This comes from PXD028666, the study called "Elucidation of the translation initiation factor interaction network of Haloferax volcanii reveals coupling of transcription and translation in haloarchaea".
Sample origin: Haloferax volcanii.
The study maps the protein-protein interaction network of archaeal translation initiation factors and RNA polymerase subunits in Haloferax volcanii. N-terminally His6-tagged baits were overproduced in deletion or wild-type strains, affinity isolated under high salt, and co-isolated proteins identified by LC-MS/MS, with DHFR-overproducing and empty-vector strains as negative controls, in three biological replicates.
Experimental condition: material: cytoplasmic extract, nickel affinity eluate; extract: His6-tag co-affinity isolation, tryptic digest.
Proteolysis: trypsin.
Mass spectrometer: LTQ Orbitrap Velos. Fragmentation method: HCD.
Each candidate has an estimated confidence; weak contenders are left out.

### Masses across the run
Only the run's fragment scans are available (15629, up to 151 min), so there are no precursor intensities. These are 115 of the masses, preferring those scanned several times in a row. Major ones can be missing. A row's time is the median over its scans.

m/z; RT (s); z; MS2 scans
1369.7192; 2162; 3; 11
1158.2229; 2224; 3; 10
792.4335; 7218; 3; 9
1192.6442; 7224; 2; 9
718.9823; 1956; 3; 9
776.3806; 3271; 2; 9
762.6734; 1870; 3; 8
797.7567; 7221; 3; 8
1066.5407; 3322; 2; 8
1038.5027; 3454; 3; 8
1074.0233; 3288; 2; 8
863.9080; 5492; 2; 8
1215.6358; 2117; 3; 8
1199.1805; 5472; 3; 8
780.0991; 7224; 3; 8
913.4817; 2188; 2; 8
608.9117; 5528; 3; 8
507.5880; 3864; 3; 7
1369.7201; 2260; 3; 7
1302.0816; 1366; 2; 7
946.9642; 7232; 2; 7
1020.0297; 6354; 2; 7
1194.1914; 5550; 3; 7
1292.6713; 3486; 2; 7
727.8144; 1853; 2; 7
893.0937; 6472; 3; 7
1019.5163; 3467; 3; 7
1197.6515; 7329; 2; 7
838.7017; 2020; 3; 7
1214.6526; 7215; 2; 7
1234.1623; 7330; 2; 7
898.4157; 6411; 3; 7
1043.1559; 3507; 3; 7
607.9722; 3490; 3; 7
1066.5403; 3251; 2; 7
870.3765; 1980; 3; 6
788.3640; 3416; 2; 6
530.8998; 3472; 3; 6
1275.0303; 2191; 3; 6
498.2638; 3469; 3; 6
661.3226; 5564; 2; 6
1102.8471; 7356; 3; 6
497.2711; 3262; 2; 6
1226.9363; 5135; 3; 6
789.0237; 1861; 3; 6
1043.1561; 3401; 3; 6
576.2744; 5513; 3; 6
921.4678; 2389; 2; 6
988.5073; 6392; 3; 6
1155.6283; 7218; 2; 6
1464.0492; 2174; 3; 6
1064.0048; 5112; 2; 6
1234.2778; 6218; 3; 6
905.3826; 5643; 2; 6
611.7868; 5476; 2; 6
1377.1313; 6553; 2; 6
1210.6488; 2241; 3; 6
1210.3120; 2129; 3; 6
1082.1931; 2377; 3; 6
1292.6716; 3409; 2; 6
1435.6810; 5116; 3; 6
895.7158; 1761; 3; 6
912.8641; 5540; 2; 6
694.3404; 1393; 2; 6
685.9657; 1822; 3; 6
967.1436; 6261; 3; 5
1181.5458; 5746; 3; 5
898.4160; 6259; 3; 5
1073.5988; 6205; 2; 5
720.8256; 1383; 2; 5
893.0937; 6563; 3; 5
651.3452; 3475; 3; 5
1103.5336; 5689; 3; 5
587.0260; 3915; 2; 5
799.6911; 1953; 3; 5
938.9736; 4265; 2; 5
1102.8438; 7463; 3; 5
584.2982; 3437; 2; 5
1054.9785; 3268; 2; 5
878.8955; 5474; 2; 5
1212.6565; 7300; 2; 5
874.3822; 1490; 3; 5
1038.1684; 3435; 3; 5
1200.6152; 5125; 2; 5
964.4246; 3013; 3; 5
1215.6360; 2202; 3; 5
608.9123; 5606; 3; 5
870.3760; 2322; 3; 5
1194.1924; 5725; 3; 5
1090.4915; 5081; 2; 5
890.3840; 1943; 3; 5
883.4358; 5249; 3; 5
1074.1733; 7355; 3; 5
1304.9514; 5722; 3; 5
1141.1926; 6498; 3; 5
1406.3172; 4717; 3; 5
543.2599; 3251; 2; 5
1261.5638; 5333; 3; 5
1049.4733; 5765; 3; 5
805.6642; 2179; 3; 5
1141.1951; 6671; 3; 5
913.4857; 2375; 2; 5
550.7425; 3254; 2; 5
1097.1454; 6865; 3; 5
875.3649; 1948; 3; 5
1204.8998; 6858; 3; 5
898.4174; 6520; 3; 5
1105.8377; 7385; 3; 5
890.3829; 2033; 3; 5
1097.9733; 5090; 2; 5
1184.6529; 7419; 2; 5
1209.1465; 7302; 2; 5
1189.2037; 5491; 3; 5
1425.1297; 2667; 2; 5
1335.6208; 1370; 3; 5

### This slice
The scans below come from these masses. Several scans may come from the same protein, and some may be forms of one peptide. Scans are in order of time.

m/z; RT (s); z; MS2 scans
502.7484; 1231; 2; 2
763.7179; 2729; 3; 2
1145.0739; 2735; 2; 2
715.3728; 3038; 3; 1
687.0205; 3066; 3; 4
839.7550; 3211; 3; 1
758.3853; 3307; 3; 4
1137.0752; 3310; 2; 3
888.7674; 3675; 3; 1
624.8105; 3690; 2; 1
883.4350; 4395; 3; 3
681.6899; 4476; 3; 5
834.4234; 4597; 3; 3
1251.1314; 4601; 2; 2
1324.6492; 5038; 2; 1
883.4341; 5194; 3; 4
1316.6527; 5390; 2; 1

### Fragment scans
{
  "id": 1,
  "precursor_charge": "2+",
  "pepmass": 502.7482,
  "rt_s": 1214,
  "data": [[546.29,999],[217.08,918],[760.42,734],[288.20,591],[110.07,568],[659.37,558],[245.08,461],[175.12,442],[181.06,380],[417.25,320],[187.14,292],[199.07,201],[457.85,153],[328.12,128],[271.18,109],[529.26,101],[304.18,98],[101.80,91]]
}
Labelled peaks:
  175.12 y1
  217.08 a2
  245.08 b2
  271.18 y2-NH3
  288.20 y2
  328.12 b3-H2O
  417.25 y3
  529.26 y4-NH3
  546.29 y4
  659.37 y5
  760.42 y6
Suggested sequence: DETIEEIR (0.99)
From: Translation initiation factor eIF-2B (FQA18_04565, A0A6C0UW22)

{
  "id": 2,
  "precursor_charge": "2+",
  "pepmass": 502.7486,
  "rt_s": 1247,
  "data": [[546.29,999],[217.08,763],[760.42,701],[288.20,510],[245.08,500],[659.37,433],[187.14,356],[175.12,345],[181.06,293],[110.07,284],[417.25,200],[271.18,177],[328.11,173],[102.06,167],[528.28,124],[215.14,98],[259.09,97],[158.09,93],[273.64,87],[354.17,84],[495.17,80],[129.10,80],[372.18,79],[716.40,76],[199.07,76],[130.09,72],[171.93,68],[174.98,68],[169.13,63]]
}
The same precursor as scan 1. The peaks in common include scan 1's b2, y1, y2, y3, y4, y5 and y6.
Labelled peaks:
  102.06 imm. E
  158.09 y1-NH3
  175.12 y1
  187.14 int. TI-CO
  215.14 int. TI
  217.08 a2
  245.08 b2
  259.09 int. EE
  271.18 y2-NH3
  288.20 y2
  328.11 b3-H2O
  372.18 int. IEE
  417.25 y3
  528.28 y4-H2O
  546.29 y4
  659.37 y5
  760.42 y6
Suggested sequence: DETIEEIR (0.99)
From: Translation initiation factor eIF-2B (FQA18_04565, A0A6C0UW22)

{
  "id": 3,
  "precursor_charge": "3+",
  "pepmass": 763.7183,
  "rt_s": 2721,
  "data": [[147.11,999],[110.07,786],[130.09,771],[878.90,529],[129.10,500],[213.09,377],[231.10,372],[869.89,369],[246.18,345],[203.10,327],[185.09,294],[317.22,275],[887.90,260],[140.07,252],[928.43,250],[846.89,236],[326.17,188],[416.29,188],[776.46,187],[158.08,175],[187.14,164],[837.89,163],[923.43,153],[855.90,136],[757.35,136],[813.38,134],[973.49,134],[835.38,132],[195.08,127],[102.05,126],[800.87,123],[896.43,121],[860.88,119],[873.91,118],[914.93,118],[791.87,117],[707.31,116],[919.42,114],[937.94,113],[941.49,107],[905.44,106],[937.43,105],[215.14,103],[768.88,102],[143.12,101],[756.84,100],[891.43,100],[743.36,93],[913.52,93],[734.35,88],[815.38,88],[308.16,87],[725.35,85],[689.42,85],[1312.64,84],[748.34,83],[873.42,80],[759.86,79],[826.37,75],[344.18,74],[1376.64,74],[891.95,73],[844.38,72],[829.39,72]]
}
Labelled peaks:
  102.05 a1
  110.07 imm. H
  129.10 y1-H2O
  130.09 y1-NH3
  147.11 y1
  187.14 int. TI-CO
  203.10 a2
  213.09 b2-H2O
  215.14 int. TI
  231.10 b2
  246.18 y2
  317.22 y3
  326.17 b3-H2O
  344.18 b3
  416.29 y4
  689.42 y7
  748.34 b12-H2O^2+
  757.35 b12^2+
  776.46 y8
  791.87 b13-H2O^2+
  800.87 b13^2+
  835.38 b14-H2O^2+
  844.38 b14^2+
  878.90 b15-H2O^2+
  887.90 b15^2+
  913.52 y9
  928.43 b16-H2O^2+
  937.43 b16^2+
  941.49 y17-CH4SO^2+
  973.49 y17^2+
  1312.64 b11-CH4SO
  1376.64 b11
Suggested sequence: ETIEEIREM[Oxidation]QTHSSSVVAVK (0.99)
From: Translation initiation factor eIF-2B (FQA18_04565, A0A6C0UW22)

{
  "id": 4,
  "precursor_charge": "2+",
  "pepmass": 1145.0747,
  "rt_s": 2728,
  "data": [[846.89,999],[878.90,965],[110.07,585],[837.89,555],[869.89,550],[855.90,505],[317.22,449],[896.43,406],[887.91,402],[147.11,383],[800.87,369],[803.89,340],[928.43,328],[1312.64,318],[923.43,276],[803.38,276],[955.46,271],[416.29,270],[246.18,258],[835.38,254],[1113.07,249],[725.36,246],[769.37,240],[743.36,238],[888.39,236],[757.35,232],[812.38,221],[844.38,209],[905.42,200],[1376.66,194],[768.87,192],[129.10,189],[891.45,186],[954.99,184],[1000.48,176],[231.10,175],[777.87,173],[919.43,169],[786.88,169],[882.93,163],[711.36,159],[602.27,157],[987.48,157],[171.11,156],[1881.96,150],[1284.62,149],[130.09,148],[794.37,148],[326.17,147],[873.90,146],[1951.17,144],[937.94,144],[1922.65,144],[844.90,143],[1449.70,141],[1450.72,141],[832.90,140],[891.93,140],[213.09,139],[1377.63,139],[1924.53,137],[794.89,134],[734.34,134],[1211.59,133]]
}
The same neutral mass as scan 3, at another charge and at about the same time. The peaks in common include that scan's b12^2+, b13^2+, b14^2+, b15^2+, y1, y2, y3 and y4.
Labelled peaks:
  110.07 imm. H
  129.10 y1-H2O
  130.09 y1-NH3
  147.11 y1
  213.09 b2-H2O
  231.10 b2
  246.18 y2
  317.22 y3
  326.17 b3-H2O
  416.29 y4
  602.27 b5
  757.35 b12^2+
  800.87 b13^2+
  835.38 b14-H2O^2+
  844.38 b14^2+
  878.90 b15-H2O^2+
  887.91 b15^2+
  928.43 b16-H2O^2+
  1211.59 b10-CH4SO
  1312.64 b11-CH4SO
  1449.70 b12-CH4SO
  1881.96 y17-CH4SO
Suggested sequence: ETIEEIREM[Oxidation]QTHSSSVVAVK (0.99)
From: Translation initiation factor eIF-2B (FQA18_04565, A0A6C0UW22)

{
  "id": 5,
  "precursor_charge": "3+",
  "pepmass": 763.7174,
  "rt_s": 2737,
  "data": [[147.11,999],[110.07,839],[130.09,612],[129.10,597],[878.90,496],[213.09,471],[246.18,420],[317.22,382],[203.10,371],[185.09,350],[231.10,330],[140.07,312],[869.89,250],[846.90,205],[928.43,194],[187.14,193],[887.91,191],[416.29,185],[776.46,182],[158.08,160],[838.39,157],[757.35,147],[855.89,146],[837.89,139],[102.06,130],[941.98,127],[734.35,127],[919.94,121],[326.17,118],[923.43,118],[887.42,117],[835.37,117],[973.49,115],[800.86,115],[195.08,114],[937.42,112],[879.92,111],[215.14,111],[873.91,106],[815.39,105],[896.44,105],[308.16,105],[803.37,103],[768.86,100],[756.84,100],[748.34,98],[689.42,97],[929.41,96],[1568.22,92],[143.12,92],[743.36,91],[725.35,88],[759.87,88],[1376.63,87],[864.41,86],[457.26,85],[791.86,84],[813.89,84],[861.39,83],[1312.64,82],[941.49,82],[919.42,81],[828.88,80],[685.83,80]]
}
Same precursor as scan 3 and at about the same time. The peaks in common include that scan's b16^2+, y1, y2, y3, y4, y7, y8 and y17^2+.
Labelled peaks:
  102.06 a1
  110.07 imm. H
  129.10 y1-H2O
  130.09 y1-NH3
  147.11 y1
  187.14 int. TI-CO
  203.10 a2
  213.09 b2-H2O
  215.14 int. TI
  231.10 b2
  246.18 y2
  317.22 y3
  326.17 b3-H2O
  416.29 y4
  457.26 y9^2+
  689.42 y7
  757.35 b12^2+
  776.46 y8
  791.86 b13-H2O^2+
  800.86 b13^2+
  835.37 b14-H2O^2+
  878.90 b15-H2O^2+
  887.91 b15^2+
  928.43 b16-H2O^2+
  937.42 b16^2+
  941.49 y17-CH4SO^2+
  973.49 y17^2+
  1312.64 b11-CH4SO
  1376.63 b11
Suggested sequence: ETIEEIREM[Oxidation]QTHSSSVVAVK (0.99)
From: Translation initiation factor eIF-2B (FQA18_04565, A0A6C0UW22)

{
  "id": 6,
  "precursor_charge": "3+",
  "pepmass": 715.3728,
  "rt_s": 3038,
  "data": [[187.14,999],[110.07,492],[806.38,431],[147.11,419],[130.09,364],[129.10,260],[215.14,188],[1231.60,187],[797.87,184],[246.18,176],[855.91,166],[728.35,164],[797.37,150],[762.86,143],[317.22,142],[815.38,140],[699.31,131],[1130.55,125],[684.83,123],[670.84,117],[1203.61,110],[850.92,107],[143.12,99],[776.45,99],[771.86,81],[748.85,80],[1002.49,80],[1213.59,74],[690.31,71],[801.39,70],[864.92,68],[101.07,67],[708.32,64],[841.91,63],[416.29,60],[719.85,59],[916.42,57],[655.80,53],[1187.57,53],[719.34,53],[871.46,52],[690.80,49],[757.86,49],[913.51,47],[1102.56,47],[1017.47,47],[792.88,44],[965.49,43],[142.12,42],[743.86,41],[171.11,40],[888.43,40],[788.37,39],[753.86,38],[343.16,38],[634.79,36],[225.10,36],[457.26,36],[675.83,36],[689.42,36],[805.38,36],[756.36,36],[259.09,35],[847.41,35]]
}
Relative to scan 5, this peptide measures about 145.03 Da lighter. The peaks in common include that scan's y1, y2, y3, y4, y7, y8 and y9^2+. Moved by the same mass, divided by the ion's charge: scan 5's b11 to 1231.60 (b10 here), b12^2+ to 684.83 (b11^2+ here), b13^2+ to 728.35 (b12^2+ here), b15^2+ to 815.38 (b14^2+ here), b16^2+ to 864.92 (b15^2+ here).
Labelled peaks:
  101.07 imm. Q
  110.07 imm. H
  129.10 y1-H2O
  130.09 y1-NH3
  143.12 int. VA-CO
  147.11 y1
  171.11 int. VA
  187.14 a2
  215.14 b2
  225.10 int. HS
  246.18 y2
  259.09 int. EE
  317.22 y3
  416.29 y4
  457.26 y9^2+
  675.83 b11-H2O^2+
  684.83 b11^2+
  689.42 y7
  719.34 b12-H2O^2+
  719.85 b12-H2O^2+ isotope
  728.35 b12^2+
  762.86 b13-H2O^2+
  771.86 b13^2+
  776.45 y8
  806.38 b14-H2O^2+
  815.38 b14^2+
  855.91 b15-H2O^2+
  864.92 b15^2+
  871.46 b7
  913.51 y9
  965.49 y17^2+
  1002.49 b8
  1102.56 a9
  1130.55 b9
  1203.61 a10
  1213.59 b10-H2O
  1231.60 b10
Suggested sequence: TIEEIREMQTHSSSVVAVK (0.99)
From: Translation initiation factor eIF-2B (FQA18_04565, A0A6C0UW22)

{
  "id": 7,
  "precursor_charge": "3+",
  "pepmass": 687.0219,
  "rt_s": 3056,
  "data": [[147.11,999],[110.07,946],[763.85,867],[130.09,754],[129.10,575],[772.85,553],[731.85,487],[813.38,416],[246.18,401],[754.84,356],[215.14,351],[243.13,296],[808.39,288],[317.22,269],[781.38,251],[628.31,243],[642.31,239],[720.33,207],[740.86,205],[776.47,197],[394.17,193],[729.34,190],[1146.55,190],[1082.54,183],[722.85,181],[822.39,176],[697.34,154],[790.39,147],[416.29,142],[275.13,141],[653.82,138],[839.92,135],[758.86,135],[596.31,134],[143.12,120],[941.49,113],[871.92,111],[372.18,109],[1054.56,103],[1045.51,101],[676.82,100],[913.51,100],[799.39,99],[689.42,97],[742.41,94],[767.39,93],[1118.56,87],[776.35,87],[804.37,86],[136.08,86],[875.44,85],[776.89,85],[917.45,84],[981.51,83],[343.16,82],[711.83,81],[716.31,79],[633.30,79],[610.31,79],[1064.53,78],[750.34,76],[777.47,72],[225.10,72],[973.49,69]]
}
Against scan 5, this peptide measures about 230.09 Da lighter. Recurring here: scan 5's y1, y2, y3, y4, y7 and y17^2+. Moved by the same mass, divided by the ion's charge: that scan's b11 to 1146.55 (b9 here), b12^2+ to 642.31 (b10^2+ here), b15^2+ to 772.85 (b13^2+ here), b16^2+ to 822.39 (b14^2+ here).
Labelled peaks:
  110.07 imm. H
  129.10 y1-H2O
  130.09 y1-NH3
  147.11 y1
  215.14 a2
  225.10 int. HS
  243.13 b2
  246.18 y2
  317.22 y3
  372.18 b3
  416.29 y4
  633.30 b10-H2O^2+
  642.31 b10^2+
  676.82 b11-H2O^2+
  689.42 y7
  720.33 b12-H2O^2+
  729.34 b12^2+
  763.85 b13-H2O^2+
  772.85 b13^2+
  813.38 b14-H2O^2+
  822.39 b14^2+
  871.92 b15^2+
  913.51 y9
  917.45 b7
  941.49 y17-CH4SO^2+
  973.49 y17^2+
  981.51 b8-CH4SO
  1082.54 b9-CH4SO
  1118.56 a9
  1146.55 b9
Suggested sequence: IEEIREM[Oxidation]QTHSSSVVAVK (0.99)
From: Translation initiation factor eIF-2B (FQA18_04565, A0A6C0UW22)

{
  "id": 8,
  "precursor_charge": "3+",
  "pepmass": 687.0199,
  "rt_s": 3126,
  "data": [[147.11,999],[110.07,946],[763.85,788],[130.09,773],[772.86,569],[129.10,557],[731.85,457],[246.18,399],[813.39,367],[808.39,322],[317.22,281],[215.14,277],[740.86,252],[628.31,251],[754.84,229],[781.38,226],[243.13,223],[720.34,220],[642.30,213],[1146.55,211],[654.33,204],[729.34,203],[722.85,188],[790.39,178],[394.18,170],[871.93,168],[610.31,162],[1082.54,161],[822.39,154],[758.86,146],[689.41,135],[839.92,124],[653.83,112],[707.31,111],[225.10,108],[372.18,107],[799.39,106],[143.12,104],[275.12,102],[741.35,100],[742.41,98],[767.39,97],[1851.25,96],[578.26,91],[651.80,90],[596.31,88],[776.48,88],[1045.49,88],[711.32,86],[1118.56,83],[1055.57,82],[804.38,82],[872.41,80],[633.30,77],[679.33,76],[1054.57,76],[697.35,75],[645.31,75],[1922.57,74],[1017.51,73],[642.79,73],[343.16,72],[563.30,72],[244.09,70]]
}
Same precursor as scan 7. The peaks in common include scan 7's b12^2+, b13^2+, b14^2+, b15^2+, y1, y2, y3 and y7.
Labelled peaks:
  110.07 imm. H
  129.10 y1-H2O
  130.09 y1-NH3
  147.11 y1
  215.14 a2
  225.10 int. HS
  243.13 b2
  246.18 y2
  317.22 y3
  372.18 b3
  563.30 y11-NH3^2+
  633.30 b10-H2O^2+
  642.30 b10^2+
  689.41 y7
  720.34 b12-H2O^2+
  729.34 b12^2+
  763.85 b13-H2O^2+
  772.86 b13^2+
  813.39 b14-H2O^2+
  822.39 b14^2+
  871.93 b15^2+
  1045.49 b8
  1082.54 b9-CH4SO
  1146.55 b9
Suggested sequence: IEEIREM[Oxidation]QTHSSSVVAVK (0.99)
From: Translation initiation factor eIF-2B (FQA18_04565, A0A6C0UW22)

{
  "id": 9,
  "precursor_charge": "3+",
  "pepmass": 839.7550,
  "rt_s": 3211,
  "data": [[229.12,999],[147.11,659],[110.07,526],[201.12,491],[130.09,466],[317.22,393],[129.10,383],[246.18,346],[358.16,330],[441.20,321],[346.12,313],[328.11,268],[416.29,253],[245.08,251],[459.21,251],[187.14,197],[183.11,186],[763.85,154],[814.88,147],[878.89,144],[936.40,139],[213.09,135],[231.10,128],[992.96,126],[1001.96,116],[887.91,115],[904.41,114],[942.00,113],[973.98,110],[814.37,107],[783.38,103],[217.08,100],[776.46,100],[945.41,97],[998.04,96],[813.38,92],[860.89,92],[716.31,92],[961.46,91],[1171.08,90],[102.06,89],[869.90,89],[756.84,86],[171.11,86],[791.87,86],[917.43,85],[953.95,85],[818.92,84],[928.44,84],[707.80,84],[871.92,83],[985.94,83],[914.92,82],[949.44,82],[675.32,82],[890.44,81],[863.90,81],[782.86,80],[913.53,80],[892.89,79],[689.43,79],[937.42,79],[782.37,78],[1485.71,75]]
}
Relative to scan 4, this peptide measures about 228.11 Da heavier. The peaks in common include that scan's y1, y2, y3 and y4. Shifted by that mass, divided by the ion's charge: scan 4's b2 to 459.21 (b4 here), b13^2+ to 914.92 (b15^2+ here), b15^2+ to 1001.96 (b17^2+ here).
Labelled peaks:
  102.06 imm. E
  110.07 imm. H
  129.10 y1-H2O
  130.09 y1-NH3
  147.11 y1
  171.11 int. VA
  201.12 a2
  213.09 int. ET-H2O
  217.08 int. DE-CO
  229.12 b2
  231.10 int. ET
  245.08 int. DE
  246.18 y2
  317.22 y3
  328.11 int. DET-H2O
  346.12 int. DET
  358.16 b3
  416.29 y4
  441.20 b4-H2O
  459.21 b4
  914.92 b15^2+
  992.96 b17-H2O^2+
  1001.96 b17^2+
Suggested sequence: IDETIEEIREM[Oxidation]QTHSSSVVAVK (0.90)
From: Translation initiation factor eIF-2B (FQA18_04565, A0A6C0UW22)

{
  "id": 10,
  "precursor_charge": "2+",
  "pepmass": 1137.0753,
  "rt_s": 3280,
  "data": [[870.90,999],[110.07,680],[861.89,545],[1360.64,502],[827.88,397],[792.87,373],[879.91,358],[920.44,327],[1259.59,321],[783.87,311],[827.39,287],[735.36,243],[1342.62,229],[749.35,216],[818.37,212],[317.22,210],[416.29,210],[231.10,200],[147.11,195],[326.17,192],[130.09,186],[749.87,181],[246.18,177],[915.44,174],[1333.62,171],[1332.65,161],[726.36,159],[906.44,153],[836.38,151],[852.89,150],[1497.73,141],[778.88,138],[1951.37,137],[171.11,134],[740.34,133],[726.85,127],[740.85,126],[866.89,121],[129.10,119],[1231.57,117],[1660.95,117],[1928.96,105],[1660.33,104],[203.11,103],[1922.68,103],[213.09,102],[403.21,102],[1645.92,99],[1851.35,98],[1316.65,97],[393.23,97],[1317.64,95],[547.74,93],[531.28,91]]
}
Relative to scan 5, this peptide measures about 15.99 Da lighter. Shared peaks include scan 5's b2, y1, y2, y3 and y4. Moved by the same mass, divided by the ion's charge: scan 5's b11 to 1360.64, b12^2+ to 749.35, b13^2+ to 792.87, b15^2+ to 879.91.
Labelled peaks:
  110.07 imm. H
  129.10 y1-H2O
  130.09 y1-NH3
  147.11 y1
  171.11 int. VA
  203.11 a2
  213.09 b2-H2O
  231.10 b2
  246.18 y2
  317.22 y3
  326.17 b3-H2O
  416.29 y4
  740.34 b12-H2O^2+
  740.85 b12-NH3^2+
  749.35 b12^2+
  783.87 b13-H2O^2+
  792.87 b13^2+
  827.39 b14-H2O^2+
  827.88 b14-NH3^2+
  836.38 b14^2+
  870.90 b15-H2O^2+
  879.91 b15^2+
  920.44 b16-H2O^2+
  1259.59 b10
  1332.65 a11
  1342.62 b11-H2O
  1360.64 b11
Suggested sequence: ETIEEIREMQTHSSSVVAVK (0.99)
From: Translation initiation factor eIF-2B (FQA18_04565, A0A6C0UW22)

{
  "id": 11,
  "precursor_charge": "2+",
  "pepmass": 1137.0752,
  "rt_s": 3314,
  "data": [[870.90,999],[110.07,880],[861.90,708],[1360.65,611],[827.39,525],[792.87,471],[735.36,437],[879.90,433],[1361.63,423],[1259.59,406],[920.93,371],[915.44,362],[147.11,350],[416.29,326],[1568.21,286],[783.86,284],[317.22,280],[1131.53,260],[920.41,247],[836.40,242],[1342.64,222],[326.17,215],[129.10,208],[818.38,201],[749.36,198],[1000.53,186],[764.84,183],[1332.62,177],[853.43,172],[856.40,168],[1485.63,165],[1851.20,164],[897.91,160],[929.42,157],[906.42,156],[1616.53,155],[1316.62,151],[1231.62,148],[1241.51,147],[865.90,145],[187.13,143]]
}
Same precursor as scan 10. Recurring here: scan 10's b11, b12^2+, b13^2+, b14^2+, b15^2+, y1, y3 and y4.
Labelled peaks:
  110.07 imm. H
  129.10 y1-H2O
  147.11 y1
  317.22 y3
  416.29 y4
  749.36 b12^2+
  783.86 b13-H2O^2+
  792.87 b13^2+
  827.39 b14-H2O^2+
  836.40 b14^2+
  853.43 b7-H2O
  870.90 b15-H2O^2+
  879.90 b15^2+
  920.93 b16-NH3^2+
  1131.53 b9
  1259.59 b10
  1342.64 b11-H2O
  1360.65 b11
Suggested sequence: ETIEEIREMQTHSSSVVAVK (0.99)
From: Translation initiation factor eIF-2B (FQA18_04565, A0A6C0UW22)

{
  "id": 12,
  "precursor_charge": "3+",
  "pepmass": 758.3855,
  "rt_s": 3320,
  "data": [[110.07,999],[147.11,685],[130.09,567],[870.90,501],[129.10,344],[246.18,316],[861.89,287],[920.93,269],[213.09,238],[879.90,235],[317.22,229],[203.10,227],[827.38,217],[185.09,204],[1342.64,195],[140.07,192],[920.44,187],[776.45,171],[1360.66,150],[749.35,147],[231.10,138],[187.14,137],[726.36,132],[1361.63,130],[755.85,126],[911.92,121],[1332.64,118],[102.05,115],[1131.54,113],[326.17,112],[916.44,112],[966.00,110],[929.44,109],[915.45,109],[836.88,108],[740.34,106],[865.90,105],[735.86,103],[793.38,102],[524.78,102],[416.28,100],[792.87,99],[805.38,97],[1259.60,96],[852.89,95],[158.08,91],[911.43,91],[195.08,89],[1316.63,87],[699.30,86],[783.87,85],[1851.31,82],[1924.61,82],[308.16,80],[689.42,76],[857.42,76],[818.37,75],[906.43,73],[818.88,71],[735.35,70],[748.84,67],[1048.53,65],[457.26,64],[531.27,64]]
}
The same neutral mass as scan 11, in a different charge state and at about the same time. Shared peaks include that scan's b10, b11, b12^2+, b13^2+, b15^2+, y1, y3 and y4.
Labelled peaks:
  102.05 a1
  110.07 imm. H
  129.10 y1-H2O
  130.09 y1-NH3
  147.11 y1
  203.10 a2
  213.09 b2-H2O
  231.10 b2
  246.18 y2
  317.22 y3
  326.17 b3-H2O
  416.28 y4
  457.26 y9^2+
  689.42 y7
  740.34 b12-H2O^2+
  749.35 b12^2+
  776.45 y8
  783.87 b13-H2O^2+
  792.87 b13^2+
  827.38 b14-H2O^2+
  870.90 b15-H2O^2+
  879.90 b15^2+
  920.44 b16-H2O^2+
  920.93 b16-NH3^2+
  929.44 b16^2+
  1131.54 b9
  1259.60 b10
  1332.64 a11
  1342.64 b11-H2O
  1360.66 b11
Suggested sequence: ETIEEIREMQTHSSSVVAVK (0.99)
From: Translation initiation factor eIF-2B (FQA18_04565, A0A6C0UW22)

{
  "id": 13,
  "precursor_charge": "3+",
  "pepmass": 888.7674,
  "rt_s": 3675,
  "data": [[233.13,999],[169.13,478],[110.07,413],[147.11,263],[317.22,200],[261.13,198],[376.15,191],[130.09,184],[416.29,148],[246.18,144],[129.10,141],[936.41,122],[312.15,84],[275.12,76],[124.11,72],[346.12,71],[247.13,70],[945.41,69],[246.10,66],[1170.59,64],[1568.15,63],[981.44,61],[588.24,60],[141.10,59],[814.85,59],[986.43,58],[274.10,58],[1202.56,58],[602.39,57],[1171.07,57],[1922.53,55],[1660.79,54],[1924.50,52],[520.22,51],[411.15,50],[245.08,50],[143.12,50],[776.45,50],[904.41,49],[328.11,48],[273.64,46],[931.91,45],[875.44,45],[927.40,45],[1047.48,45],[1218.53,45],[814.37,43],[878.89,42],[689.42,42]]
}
Compared with scan 9, the neutral mass is about 147.04 Da heavier. Shared peaks include scan 9's y1, y2, y3 and y4. Moved by the same mass: scan 9's b2 to 376.15 (b3 here).
Labelled peaks:
  110.07 imm. H
  129.10 y1-H2O
  130.09 y1-NH3
  147.11 y1
  233.13 a2
  245.08 int. DE
  246.18 y2
  261.13 b2
  312.15 b3-CH4SO
  317.22 y3
  328.11 int. DET-H2O
  346.12 int. DET
  376.15 b3
  416.29 y4
  602.39 y6
  689.42 y7
  776.45 y8
  936.41 b15-NH3^2+
Suggested sequence: M[Oxidation]IDETIEEIREM[Oxidation]QTHSSSVVAVK (0.90)
From: Translation initiation factor eIF-2B (FQA18_04565, A0A6C0UW22)

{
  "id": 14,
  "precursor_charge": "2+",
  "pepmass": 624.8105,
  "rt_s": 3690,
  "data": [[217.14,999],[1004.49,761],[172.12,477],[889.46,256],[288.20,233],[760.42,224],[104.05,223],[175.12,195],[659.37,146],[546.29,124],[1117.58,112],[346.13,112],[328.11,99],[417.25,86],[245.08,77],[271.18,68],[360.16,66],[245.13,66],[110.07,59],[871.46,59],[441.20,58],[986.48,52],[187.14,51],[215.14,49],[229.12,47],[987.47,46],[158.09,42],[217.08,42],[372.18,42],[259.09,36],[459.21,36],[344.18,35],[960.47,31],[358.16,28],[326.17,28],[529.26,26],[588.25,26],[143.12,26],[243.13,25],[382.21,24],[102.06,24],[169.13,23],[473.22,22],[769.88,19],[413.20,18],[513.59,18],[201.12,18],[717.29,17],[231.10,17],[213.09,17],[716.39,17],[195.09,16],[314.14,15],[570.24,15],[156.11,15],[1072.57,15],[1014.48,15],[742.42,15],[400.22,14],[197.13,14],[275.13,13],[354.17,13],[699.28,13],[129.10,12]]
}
Relative to scan 2, this peptide measures about 244.12 Da heavier. Shared peaks include scan 2's y1, y2, y3, y4, y5 and y6.
Labelled peaks:
  102.06 imm. E
  104.05 imm. M
  158.09 y1-NH3
  175.12 y1
  187.14 int. TI-CO
  197.13 int. TI-H2O
  201.12 int. ID-CO
  213.09 int. ET-H2O
  215.14 int. TI
  217.08 int. DE-CO
  217.14 a2
  229.12 int. ID
  231.10 int. ET
  243.13 int. IE
  245.08 int. DE
  245.13 b2
  259.09 int. EE
  271.18 y2-NH3
  288.20 y2
  326.17 int. ETI-H2O
  328.11 int. DET-H2O
  344.18 int. ETI
  346.13 int. DET
  358.16 int. IDE
  360.16 b3
  372.18 int. IEE
  400.22 y3-NH3
  417.25 y3
  459.21 int. IDET
  473.22 int. ETIE
  529.26 y4-NH3
  546.29 y4
  659.37 y5
  742.42 y6-H2O
  760.42 y6
  871.46 y7-H2O
  889.46 y7
  986.48 y8-H2O
  987.47 y8-NH3
  1004.49 y8
  1117.58 y9
Suggested sequence: MIDETIEEIR (0.99)
From: Translation initiation factor eIF-2B (FQA18_04565, A0A6C0UW22)

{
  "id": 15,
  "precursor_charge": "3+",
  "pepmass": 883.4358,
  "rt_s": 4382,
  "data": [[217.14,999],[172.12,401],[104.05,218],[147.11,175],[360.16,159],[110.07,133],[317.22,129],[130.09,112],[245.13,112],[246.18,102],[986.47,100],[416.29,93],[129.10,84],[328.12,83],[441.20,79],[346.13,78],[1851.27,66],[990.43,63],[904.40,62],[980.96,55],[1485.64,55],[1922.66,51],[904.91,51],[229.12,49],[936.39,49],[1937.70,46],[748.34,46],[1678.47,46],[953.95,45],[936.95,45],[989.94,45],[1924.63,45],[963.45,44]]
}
Relative to scan 13, the neutral mass is about 15.99 Da lighter. The peaks in common include that scan's y1, y2, y3 and y4. Moved by the same mass: scan 13's b2 to 245.13, b3 to 360.16.
Labelled peaks:
  104.05 imm. M
  110.07 imm. H
  129.10 y1-H2O
  130.09 y1-NH3
  147.11 y1
  217.14 a2
  229.12 int. ID
  245.13 b2
  246.18 y2
  317.22 y3
  328.12 int. DET-H2O
  346.13 int. DET
  360.16 b3
  416.29 y4
Suggested sequence: MIDETIEEIREM[Oxidation]QTHSSSVVAVK (0.90)
From: Translation initiation factor eIF-2B (FQA18_04565, A0A6C0UW22)

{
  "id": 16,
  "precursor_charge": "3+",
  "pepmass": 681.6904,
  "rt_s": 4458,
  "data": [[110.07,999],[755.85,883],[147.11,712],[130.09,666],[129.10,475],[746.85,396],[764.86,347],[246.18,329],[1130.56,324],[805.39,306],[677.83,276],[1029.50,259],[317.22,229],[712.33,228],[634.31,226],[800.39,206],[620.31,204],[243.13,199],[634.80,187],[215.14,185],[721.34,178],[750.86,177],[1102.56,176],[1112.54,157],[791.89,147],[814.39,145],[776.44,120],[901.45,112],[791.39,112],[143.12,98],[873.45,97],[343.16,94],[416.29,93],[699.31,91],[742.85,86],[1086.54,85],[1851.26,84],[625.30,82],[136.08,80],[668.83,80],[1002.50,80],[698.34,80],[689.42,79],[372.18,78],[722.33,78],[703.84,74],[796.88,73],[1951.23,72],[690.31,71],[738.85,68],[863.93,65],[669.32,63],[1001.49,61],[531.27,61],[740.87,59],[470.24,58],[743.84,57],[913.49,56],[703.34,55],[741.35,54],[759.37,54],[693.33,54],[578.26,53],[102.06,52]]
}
Against scan 8, the neutral mass is about 15.99 Da lighter. Shared peaks include that scan's b2, b3, y1, y2, y3 and y7. Moved by the same mass, divided by the ion's charge: that scan's b8 to 1029.50, b9 to 1130.56, b10^2+ to 634.31, b12^2+ to 721.34, b13^2+ to 764.86.
Labelled peaks:
  102.06 imm. E
  110.07 imm. H
  129.10 y1-H2O
  130.09 y1-NH3
  147.11 y1
  215.14 a2
  243.13 b2
  246.18 y2
  317.22 y3
  372.18 b3
  416.29 y4
  634.31 b10^2+
  677.83 b11^2+
  689.42 y7
  712.33 b12-H2O^2+
  721.34 b12^2+
  755.85 b13-H2O^2+
  764.86 b13^2+
  805.39 b14-H2O^2+
  814.39 b14^2+
  863.93 b15^2+
  873.45 a7
  901.45 b7
  1029.50 b8
  1102.56 a9
  1112.54 b9-H2O
  1130.56 b9
Suggested sequence: IEEIREMQTHSSSVVAVK (0.99)
From: Translation initiation factor eIF-2B (FQA18_04565, A0A6C0UW22)

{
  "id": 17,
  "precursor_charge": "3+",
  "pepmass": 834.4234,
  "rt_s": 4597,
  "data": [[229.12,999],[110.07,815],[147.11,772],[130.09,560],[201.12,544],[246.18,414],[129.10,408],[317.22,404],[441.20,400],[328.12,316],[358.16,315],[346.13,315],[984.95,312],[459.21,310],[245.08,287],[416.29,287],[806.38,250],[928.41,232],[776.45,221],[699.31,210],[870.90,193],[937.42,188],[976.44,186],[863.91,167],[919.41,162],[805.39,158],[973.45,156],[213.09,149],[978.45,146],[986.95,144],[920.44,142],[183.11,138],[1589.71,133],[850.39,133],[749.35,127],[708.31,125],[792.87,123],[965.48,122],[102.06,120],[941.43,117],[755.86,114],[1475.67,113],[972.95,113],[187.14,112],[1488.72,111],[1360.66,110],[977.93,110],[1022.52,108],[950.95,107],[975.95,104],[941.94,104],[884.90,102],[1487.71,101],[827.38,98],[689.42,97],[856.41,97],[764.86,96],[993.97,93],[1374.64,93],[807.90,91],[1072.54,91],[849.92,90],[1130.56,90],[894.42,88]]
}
Relative to scan 9, the neutral mass is about 15.99 Da lighter. The peaks in common include scan 9's b2, b3, b4, y1, y2, y3 and y4. Shifted by that mass, divided by the ion's charge: that scan's b17^2+ to 993.97.
Labelled peaks:
  102.06 imm. E
  110.07 imm. H
  129.10 y1-H2O
  130.09 y1-NH3
  147.11 y1
  201.12 a2
  229.12 b2
  245.08 int. DE
  246.18 y2
  317.22 y3
  328.12 int. DET-H2O
  346.13 int. DET
  358.16 b3
  416.29 y4
  441.20 b4-H2O
  459.21 b4
  689.42 y7
  776.45 y8
  941.43 b16-H2O^2+
  965.48 y17^2+
  984.95 b17-H2O^2+
  993.97 b17^2+
  1487.71 b12
  1488.72 b12 isotope
Suggested sequence: IDETIEEIREMQTHSSSVVAVK (0.99)
From: Translation initiation factor eIF-2B (FQA18_04565, A0A6C0UW22)

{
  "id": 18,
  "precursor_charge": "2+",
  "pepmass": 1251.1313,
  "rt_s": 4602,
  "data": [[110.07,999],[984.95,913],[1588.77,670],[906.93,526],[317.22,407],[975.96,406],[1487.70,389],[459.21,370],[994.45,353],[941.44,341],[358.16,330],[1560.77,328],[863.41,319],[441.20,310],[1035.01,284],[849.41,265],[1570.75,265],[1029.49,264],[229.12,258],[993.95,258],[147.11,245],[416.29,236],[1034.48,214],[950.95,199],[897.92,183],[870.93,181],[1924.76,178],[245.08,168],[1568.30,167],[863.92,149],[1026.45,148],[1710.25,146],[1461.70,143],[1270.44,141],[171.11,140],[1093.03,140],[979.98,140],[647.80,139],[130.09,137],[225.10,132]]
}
Same neutral mass as scan 17, in a different charge state and at about the same time. Shared peaks include scan 17's b2, b3, b4, b12, b17^2+, y1, y3 and y4.
Labelled peaks:
  110.07 imm. H
  130.09 y1-NH3
  147.11 y1
  171.11 int. VA
  225.10 int. HS
  229.12 b2
  245.08 int. DE
  317.22 y3
  358.16 b3
  416.29 y4
  441.20 b4-H2O
  459.21 b4
  863.41 b14^2+
  897.92 b15-H2O^2+
  906.93 b15^2+
  941.44 b16-H2O^2+
  984.95 b17-H2O^2+
  993.95 b17^2+
  994.45 b17^2+ isotope
  1034.48 b18-H2O^2+
  1093.03 b19^2+
  1487.70 b12
  1570.75 b13-H2O
  1588.77 b13
Suggested sequence: IDETIEEIREMQTHSSSVVAVK (0.99)
From: Translation initiation factor eIF-2B (FQA18_04565, A0A6C0UW22)

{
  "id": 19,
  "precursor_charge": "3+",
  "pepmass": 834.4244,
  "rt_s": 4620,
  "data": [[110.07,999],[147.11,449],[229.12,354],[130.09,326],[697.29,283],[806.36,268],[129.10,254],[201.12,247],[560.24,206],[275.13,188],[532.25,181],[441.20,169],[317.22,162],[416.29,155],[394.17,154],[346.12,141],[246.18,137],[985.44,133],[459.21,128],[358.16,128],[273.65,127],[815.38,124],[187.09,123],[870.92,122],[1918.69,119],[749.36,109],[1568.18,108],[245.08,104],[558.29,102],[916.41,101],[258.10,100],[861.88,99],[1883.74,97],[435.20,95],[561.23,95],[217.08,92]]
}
Same precursor as scan 17 and at about the same time. The peaks in common include that scan's b2, b3, b4, y1, y2, y3 and y4.
Labelled peaks:
  110.07 imm. H
  129.10 y1-H2O
  130.09 y1-NH3
  147.11 y1
  201.12 a2
  229.12 b2
  245.08 int. DE
  246.18 y2
  317.22 y3
  346.12 int. DET
  358.16 b3
  416.29 y4
  441.20 b4-H2O
  459.21 b4
  985.44 b17-NH3^2+
Suggested sequence: IDETIEEIREMQTHSSSVVAVK (0.90)
From: Translation initiation factor eIF-2B (FQA18_04565, A0A6C0UW22)

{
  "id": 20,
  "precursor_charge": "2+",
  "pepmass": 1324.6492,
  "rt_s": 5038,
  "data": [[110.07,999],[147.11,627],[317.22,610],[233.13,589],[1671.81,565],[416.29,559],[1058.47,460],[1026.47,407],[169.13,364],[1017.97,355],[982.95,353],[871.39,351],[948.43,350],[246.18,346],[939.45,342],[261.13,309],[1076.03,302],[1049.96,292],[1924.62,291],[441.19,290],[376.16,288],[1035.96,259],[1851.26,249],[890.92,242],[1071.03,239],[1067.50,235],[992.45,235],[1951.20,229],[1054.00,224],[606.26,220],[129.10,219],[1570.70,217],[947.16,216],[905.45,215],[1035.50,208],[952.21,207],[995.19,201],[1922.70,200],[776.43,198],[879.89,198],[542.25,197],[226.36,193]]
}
Same neutral mass as scan 15, at another charge, but 11 min later. A modification may sit on another residue here, which would move the fragments between the two sites. Shared peaks include that scan's y1, y2, y3 and y4.
Labelled peaks:
  110.07 imm. H
  129.10 y1-H2O
  147.11 y1
  233.13 a2
  246.18 y2
  261.13 b2
  317.22 y3
  376.16 b3
  416.29 y4
  542.25 b5-CH4SO
  1058.47 b18-H2O^2+
  1671.81 b14-CH4SO
Suggested sequence: M[Oxidation]IDETIEEIREMQTHSSSVVAVK (0.90)
From: Translation initiation factor eIF-2B (FQA18_04565, A0A6C0UW22)

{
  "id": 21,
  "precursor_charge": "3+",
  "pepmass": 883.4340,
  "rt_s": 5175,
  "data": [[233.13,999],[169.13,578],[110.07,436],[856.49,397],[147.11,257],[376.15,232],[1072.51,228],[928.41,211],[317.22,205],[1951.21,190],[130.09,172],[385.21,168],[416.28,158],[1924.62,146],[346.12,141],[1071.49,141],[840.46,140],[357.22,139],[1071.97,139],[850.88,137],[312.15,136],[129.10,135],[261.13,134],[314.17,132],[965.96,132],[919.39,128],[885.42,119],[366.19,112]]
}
The same neutral mass as scan 20, at another charge, but 2 min later. The peaks in common include scan 20's b2, b3, y1, y3 and y4.
Labelled peaks:
  110.07 imm. H
  129.10 y1-H2O
  130.09 y1-NH3
  147.11 y1
  233.13 a2
  261.13 b2
  312.15 b3-CH4SO
  317.22 y3
  357.22 int. SVVA
  376.15 b3
  416.28 y4
  928.41 b15-NH3^2+
  1072.51 b9-H2O
Suggested sequence: M[Oxidation]IDETIEEIREMQTHSSSVVAVK (0.60)
From: Translation initiation factor eIF-2B (FQA18_04565, A0A6C0UW22), if the peptide is right

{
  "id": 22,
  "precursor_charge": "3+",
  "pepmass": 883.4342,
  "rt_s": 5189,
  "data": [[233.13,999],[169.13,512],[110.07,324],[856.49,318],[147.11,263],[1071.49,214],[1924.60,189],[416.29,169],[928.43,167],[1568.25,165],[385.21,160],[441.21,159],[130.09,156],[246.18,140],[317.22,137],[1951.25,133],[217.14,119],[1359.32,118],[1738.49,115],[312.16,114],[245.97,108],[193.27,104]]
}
Labelled peaks:
  110.07 imm. H
  130.09 y1-NH3
  147.11 y1
  233.13 a2
  246.18 y2
  312.16 b3-CH4SO
  317.22 y3
  416.29 y4
  928.43 b15-NH3^2+
Suggested sequence: M[Oxidation]IDETIEEIREMQTHSSSVVAVK (0.30); MIDETIEEIREM[Oxidation]QTHSSSVVAVK (0.30)
From: Translation initiation factor eIF-2B (FQA18_04565, A0A6C0UW22), if the peptide is right

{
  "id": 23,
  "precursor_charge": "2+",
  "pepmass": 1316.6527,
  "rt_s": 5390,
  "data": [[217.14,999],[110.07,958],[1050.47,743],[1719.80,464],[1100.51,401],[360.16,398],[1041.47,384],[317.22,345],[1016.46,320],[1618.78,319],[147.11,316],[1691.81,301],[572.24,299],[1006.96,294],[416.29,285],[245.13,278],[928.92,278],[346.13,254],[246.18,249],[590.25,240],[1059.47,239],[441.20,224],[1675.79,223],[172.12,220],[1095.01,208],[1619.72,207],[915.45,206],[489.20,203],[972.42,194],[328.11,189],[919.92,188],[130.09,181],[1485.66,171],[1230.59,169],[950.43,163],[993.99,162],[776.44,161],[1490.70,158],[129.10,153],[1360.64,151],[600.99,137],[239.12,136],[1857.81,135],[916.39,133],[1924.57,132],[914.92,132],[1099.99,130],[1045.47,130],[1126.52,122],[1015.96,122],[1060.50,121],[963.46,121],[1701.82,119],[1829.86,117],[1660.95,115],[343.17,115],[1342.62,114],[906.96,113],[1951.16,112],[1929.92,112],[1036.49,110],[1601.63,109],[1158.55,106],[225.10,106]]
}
Relative to scan 20, this peptide measures about 15.99 Da lighter. Recurring here: scan 20's y1, y2, y3 and y4. Moved by the same mass: scan 20's b2 to 245.13, b3 to 360.16.
Labelled peaks:
  110.07 imm. H
  129.10 y1-H2O
  130.09 y1-NH3
  147.11 y1
  217.14 a2
  225.10 int. HS
  239.12 int. TH
  245.13 b2
  246.18 y2
  317.22 y3
  328.11 int. DET-H2O
  346.13 int. DET
  360.16 b3
  416.29 y4
  489.20 b4
  572.24 b5-H2O
  590.25 b5
  776.44 y8
  919.92 b15-H2O^2+
  928.92 b15^2+
  1006.96 b17-H2O^2+
  1015.96 b17^2+
  1050.47 b18-H2O^2+
  1059.47 b18^2+
  1099.99 b19-H2O^2+
  1100.51 b19-NH3^2+
  1158.55 b20^2+
  1230.59 b10
  1342.62 b11-NH3
  1490.70 b12
  1691.81 a14
  1719.80 b14
Suggested sequence: MIDETIEEIREMQTHSSSVVAVK (0.99)
From: Translation initiation factor eIF-2B (FQA18_04565, A0A6C0UW22)

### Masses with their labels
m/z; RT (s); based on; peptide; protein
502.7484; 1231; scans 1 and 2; DETIEEIR; Translation initiation factor eIF-2B (A0A6C0UW22)
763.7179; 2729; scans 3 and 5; ETIEEIREM[Oxidation]QTHSSSVVAVK; Translation initiation factor eIF-2B (A0A6C0UW22)
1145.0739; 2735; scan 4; ETIEEIREM[Oxidation]QTHSSSVVAVK; Translation initiation factor eIF-2B (A0A6C0UW22)
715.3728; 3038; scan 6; TIEEIREMQTHSSSVVAVK; Translation initiation factor eIF-2B (A0A6C0UW22)
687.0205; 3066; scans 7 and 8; IEEIREM[Oxidation]QTHSSSVVAVK; Translation initiation factor eIF-2B (A0A6C0UW22)
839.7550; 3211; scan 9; IDETIEEIREM[Oxidation]QTHSSSVVAVK; Translation initiation factor eIF-2B (A0A6C0UW22)
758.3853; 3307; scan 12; ETIEEIREMQTHSSSVVAVK; Translation initiation factor eIF-2B (A0A6C0UW22)
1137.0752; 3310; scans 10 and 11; ETIEEIREMQTHSSSVVAVK; Translation initiation factor eIF-2B (A0A6C0UW22)
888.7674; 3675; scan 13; M[Oxidation]IDETIEEIREM[Oxidation]QTHSSSVVAVK; Translation initiation factor eIF-2B (A0A6C0UW22)
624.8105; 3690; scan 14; MIDETIEEIR; Translation initiation factor eIF-2B (A0A6C0UW22)
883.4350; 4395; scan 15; MIDETIEEIREM[Oxidation]QTHSSSVVAVK; Translation initiation factor eIF-2B (A0A6C0UW22)
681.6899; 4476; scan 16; IEEIREMQTHSSSVVAVK; Translation initiation factor eIF-2B (A0A6C0UW22)
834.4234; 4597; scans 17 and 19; IDETIEEIREMQTHSSSVVAVK; Translation initiation factor eIF-2B (A0A6C0UW22)
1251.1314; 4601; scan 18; IDETIEEIREMQTHSSSVVAVK; Translation initiation factor eIF-2B (A0A6C0UW22)
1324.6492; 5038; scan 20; M[Oxidation]IDETIEEIREMQTHSSSVVAVK; Translation initiation factor eIF-2B (A0A6C0UW22)
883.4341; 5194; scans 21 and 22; M[Oxidation]IDETIEEIREMQTHSSSVVAVK (uncertain); Translation initiation factor eIF-2B (A0A6C0UW22), if the peptide is right
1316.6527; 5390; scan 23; MIDETIEEIREMQTHSSSVVAVK; Translation initiation factor eIF-2B (A0A6C0UW22)

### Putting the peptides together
- Scans 1, 2, 3, 4, 5, 6, 7, 8, 9, 10, 11, 12, 13, 14, 15, 16, 17, 18, 19, 20 and 23: 7 peptides of Translation initiation factor eIF-2B (FQA18_04565, A0A6C0UW22). These scans cover residues 1-23 of its 282 residues. Scans 21 and 22 may belong here too.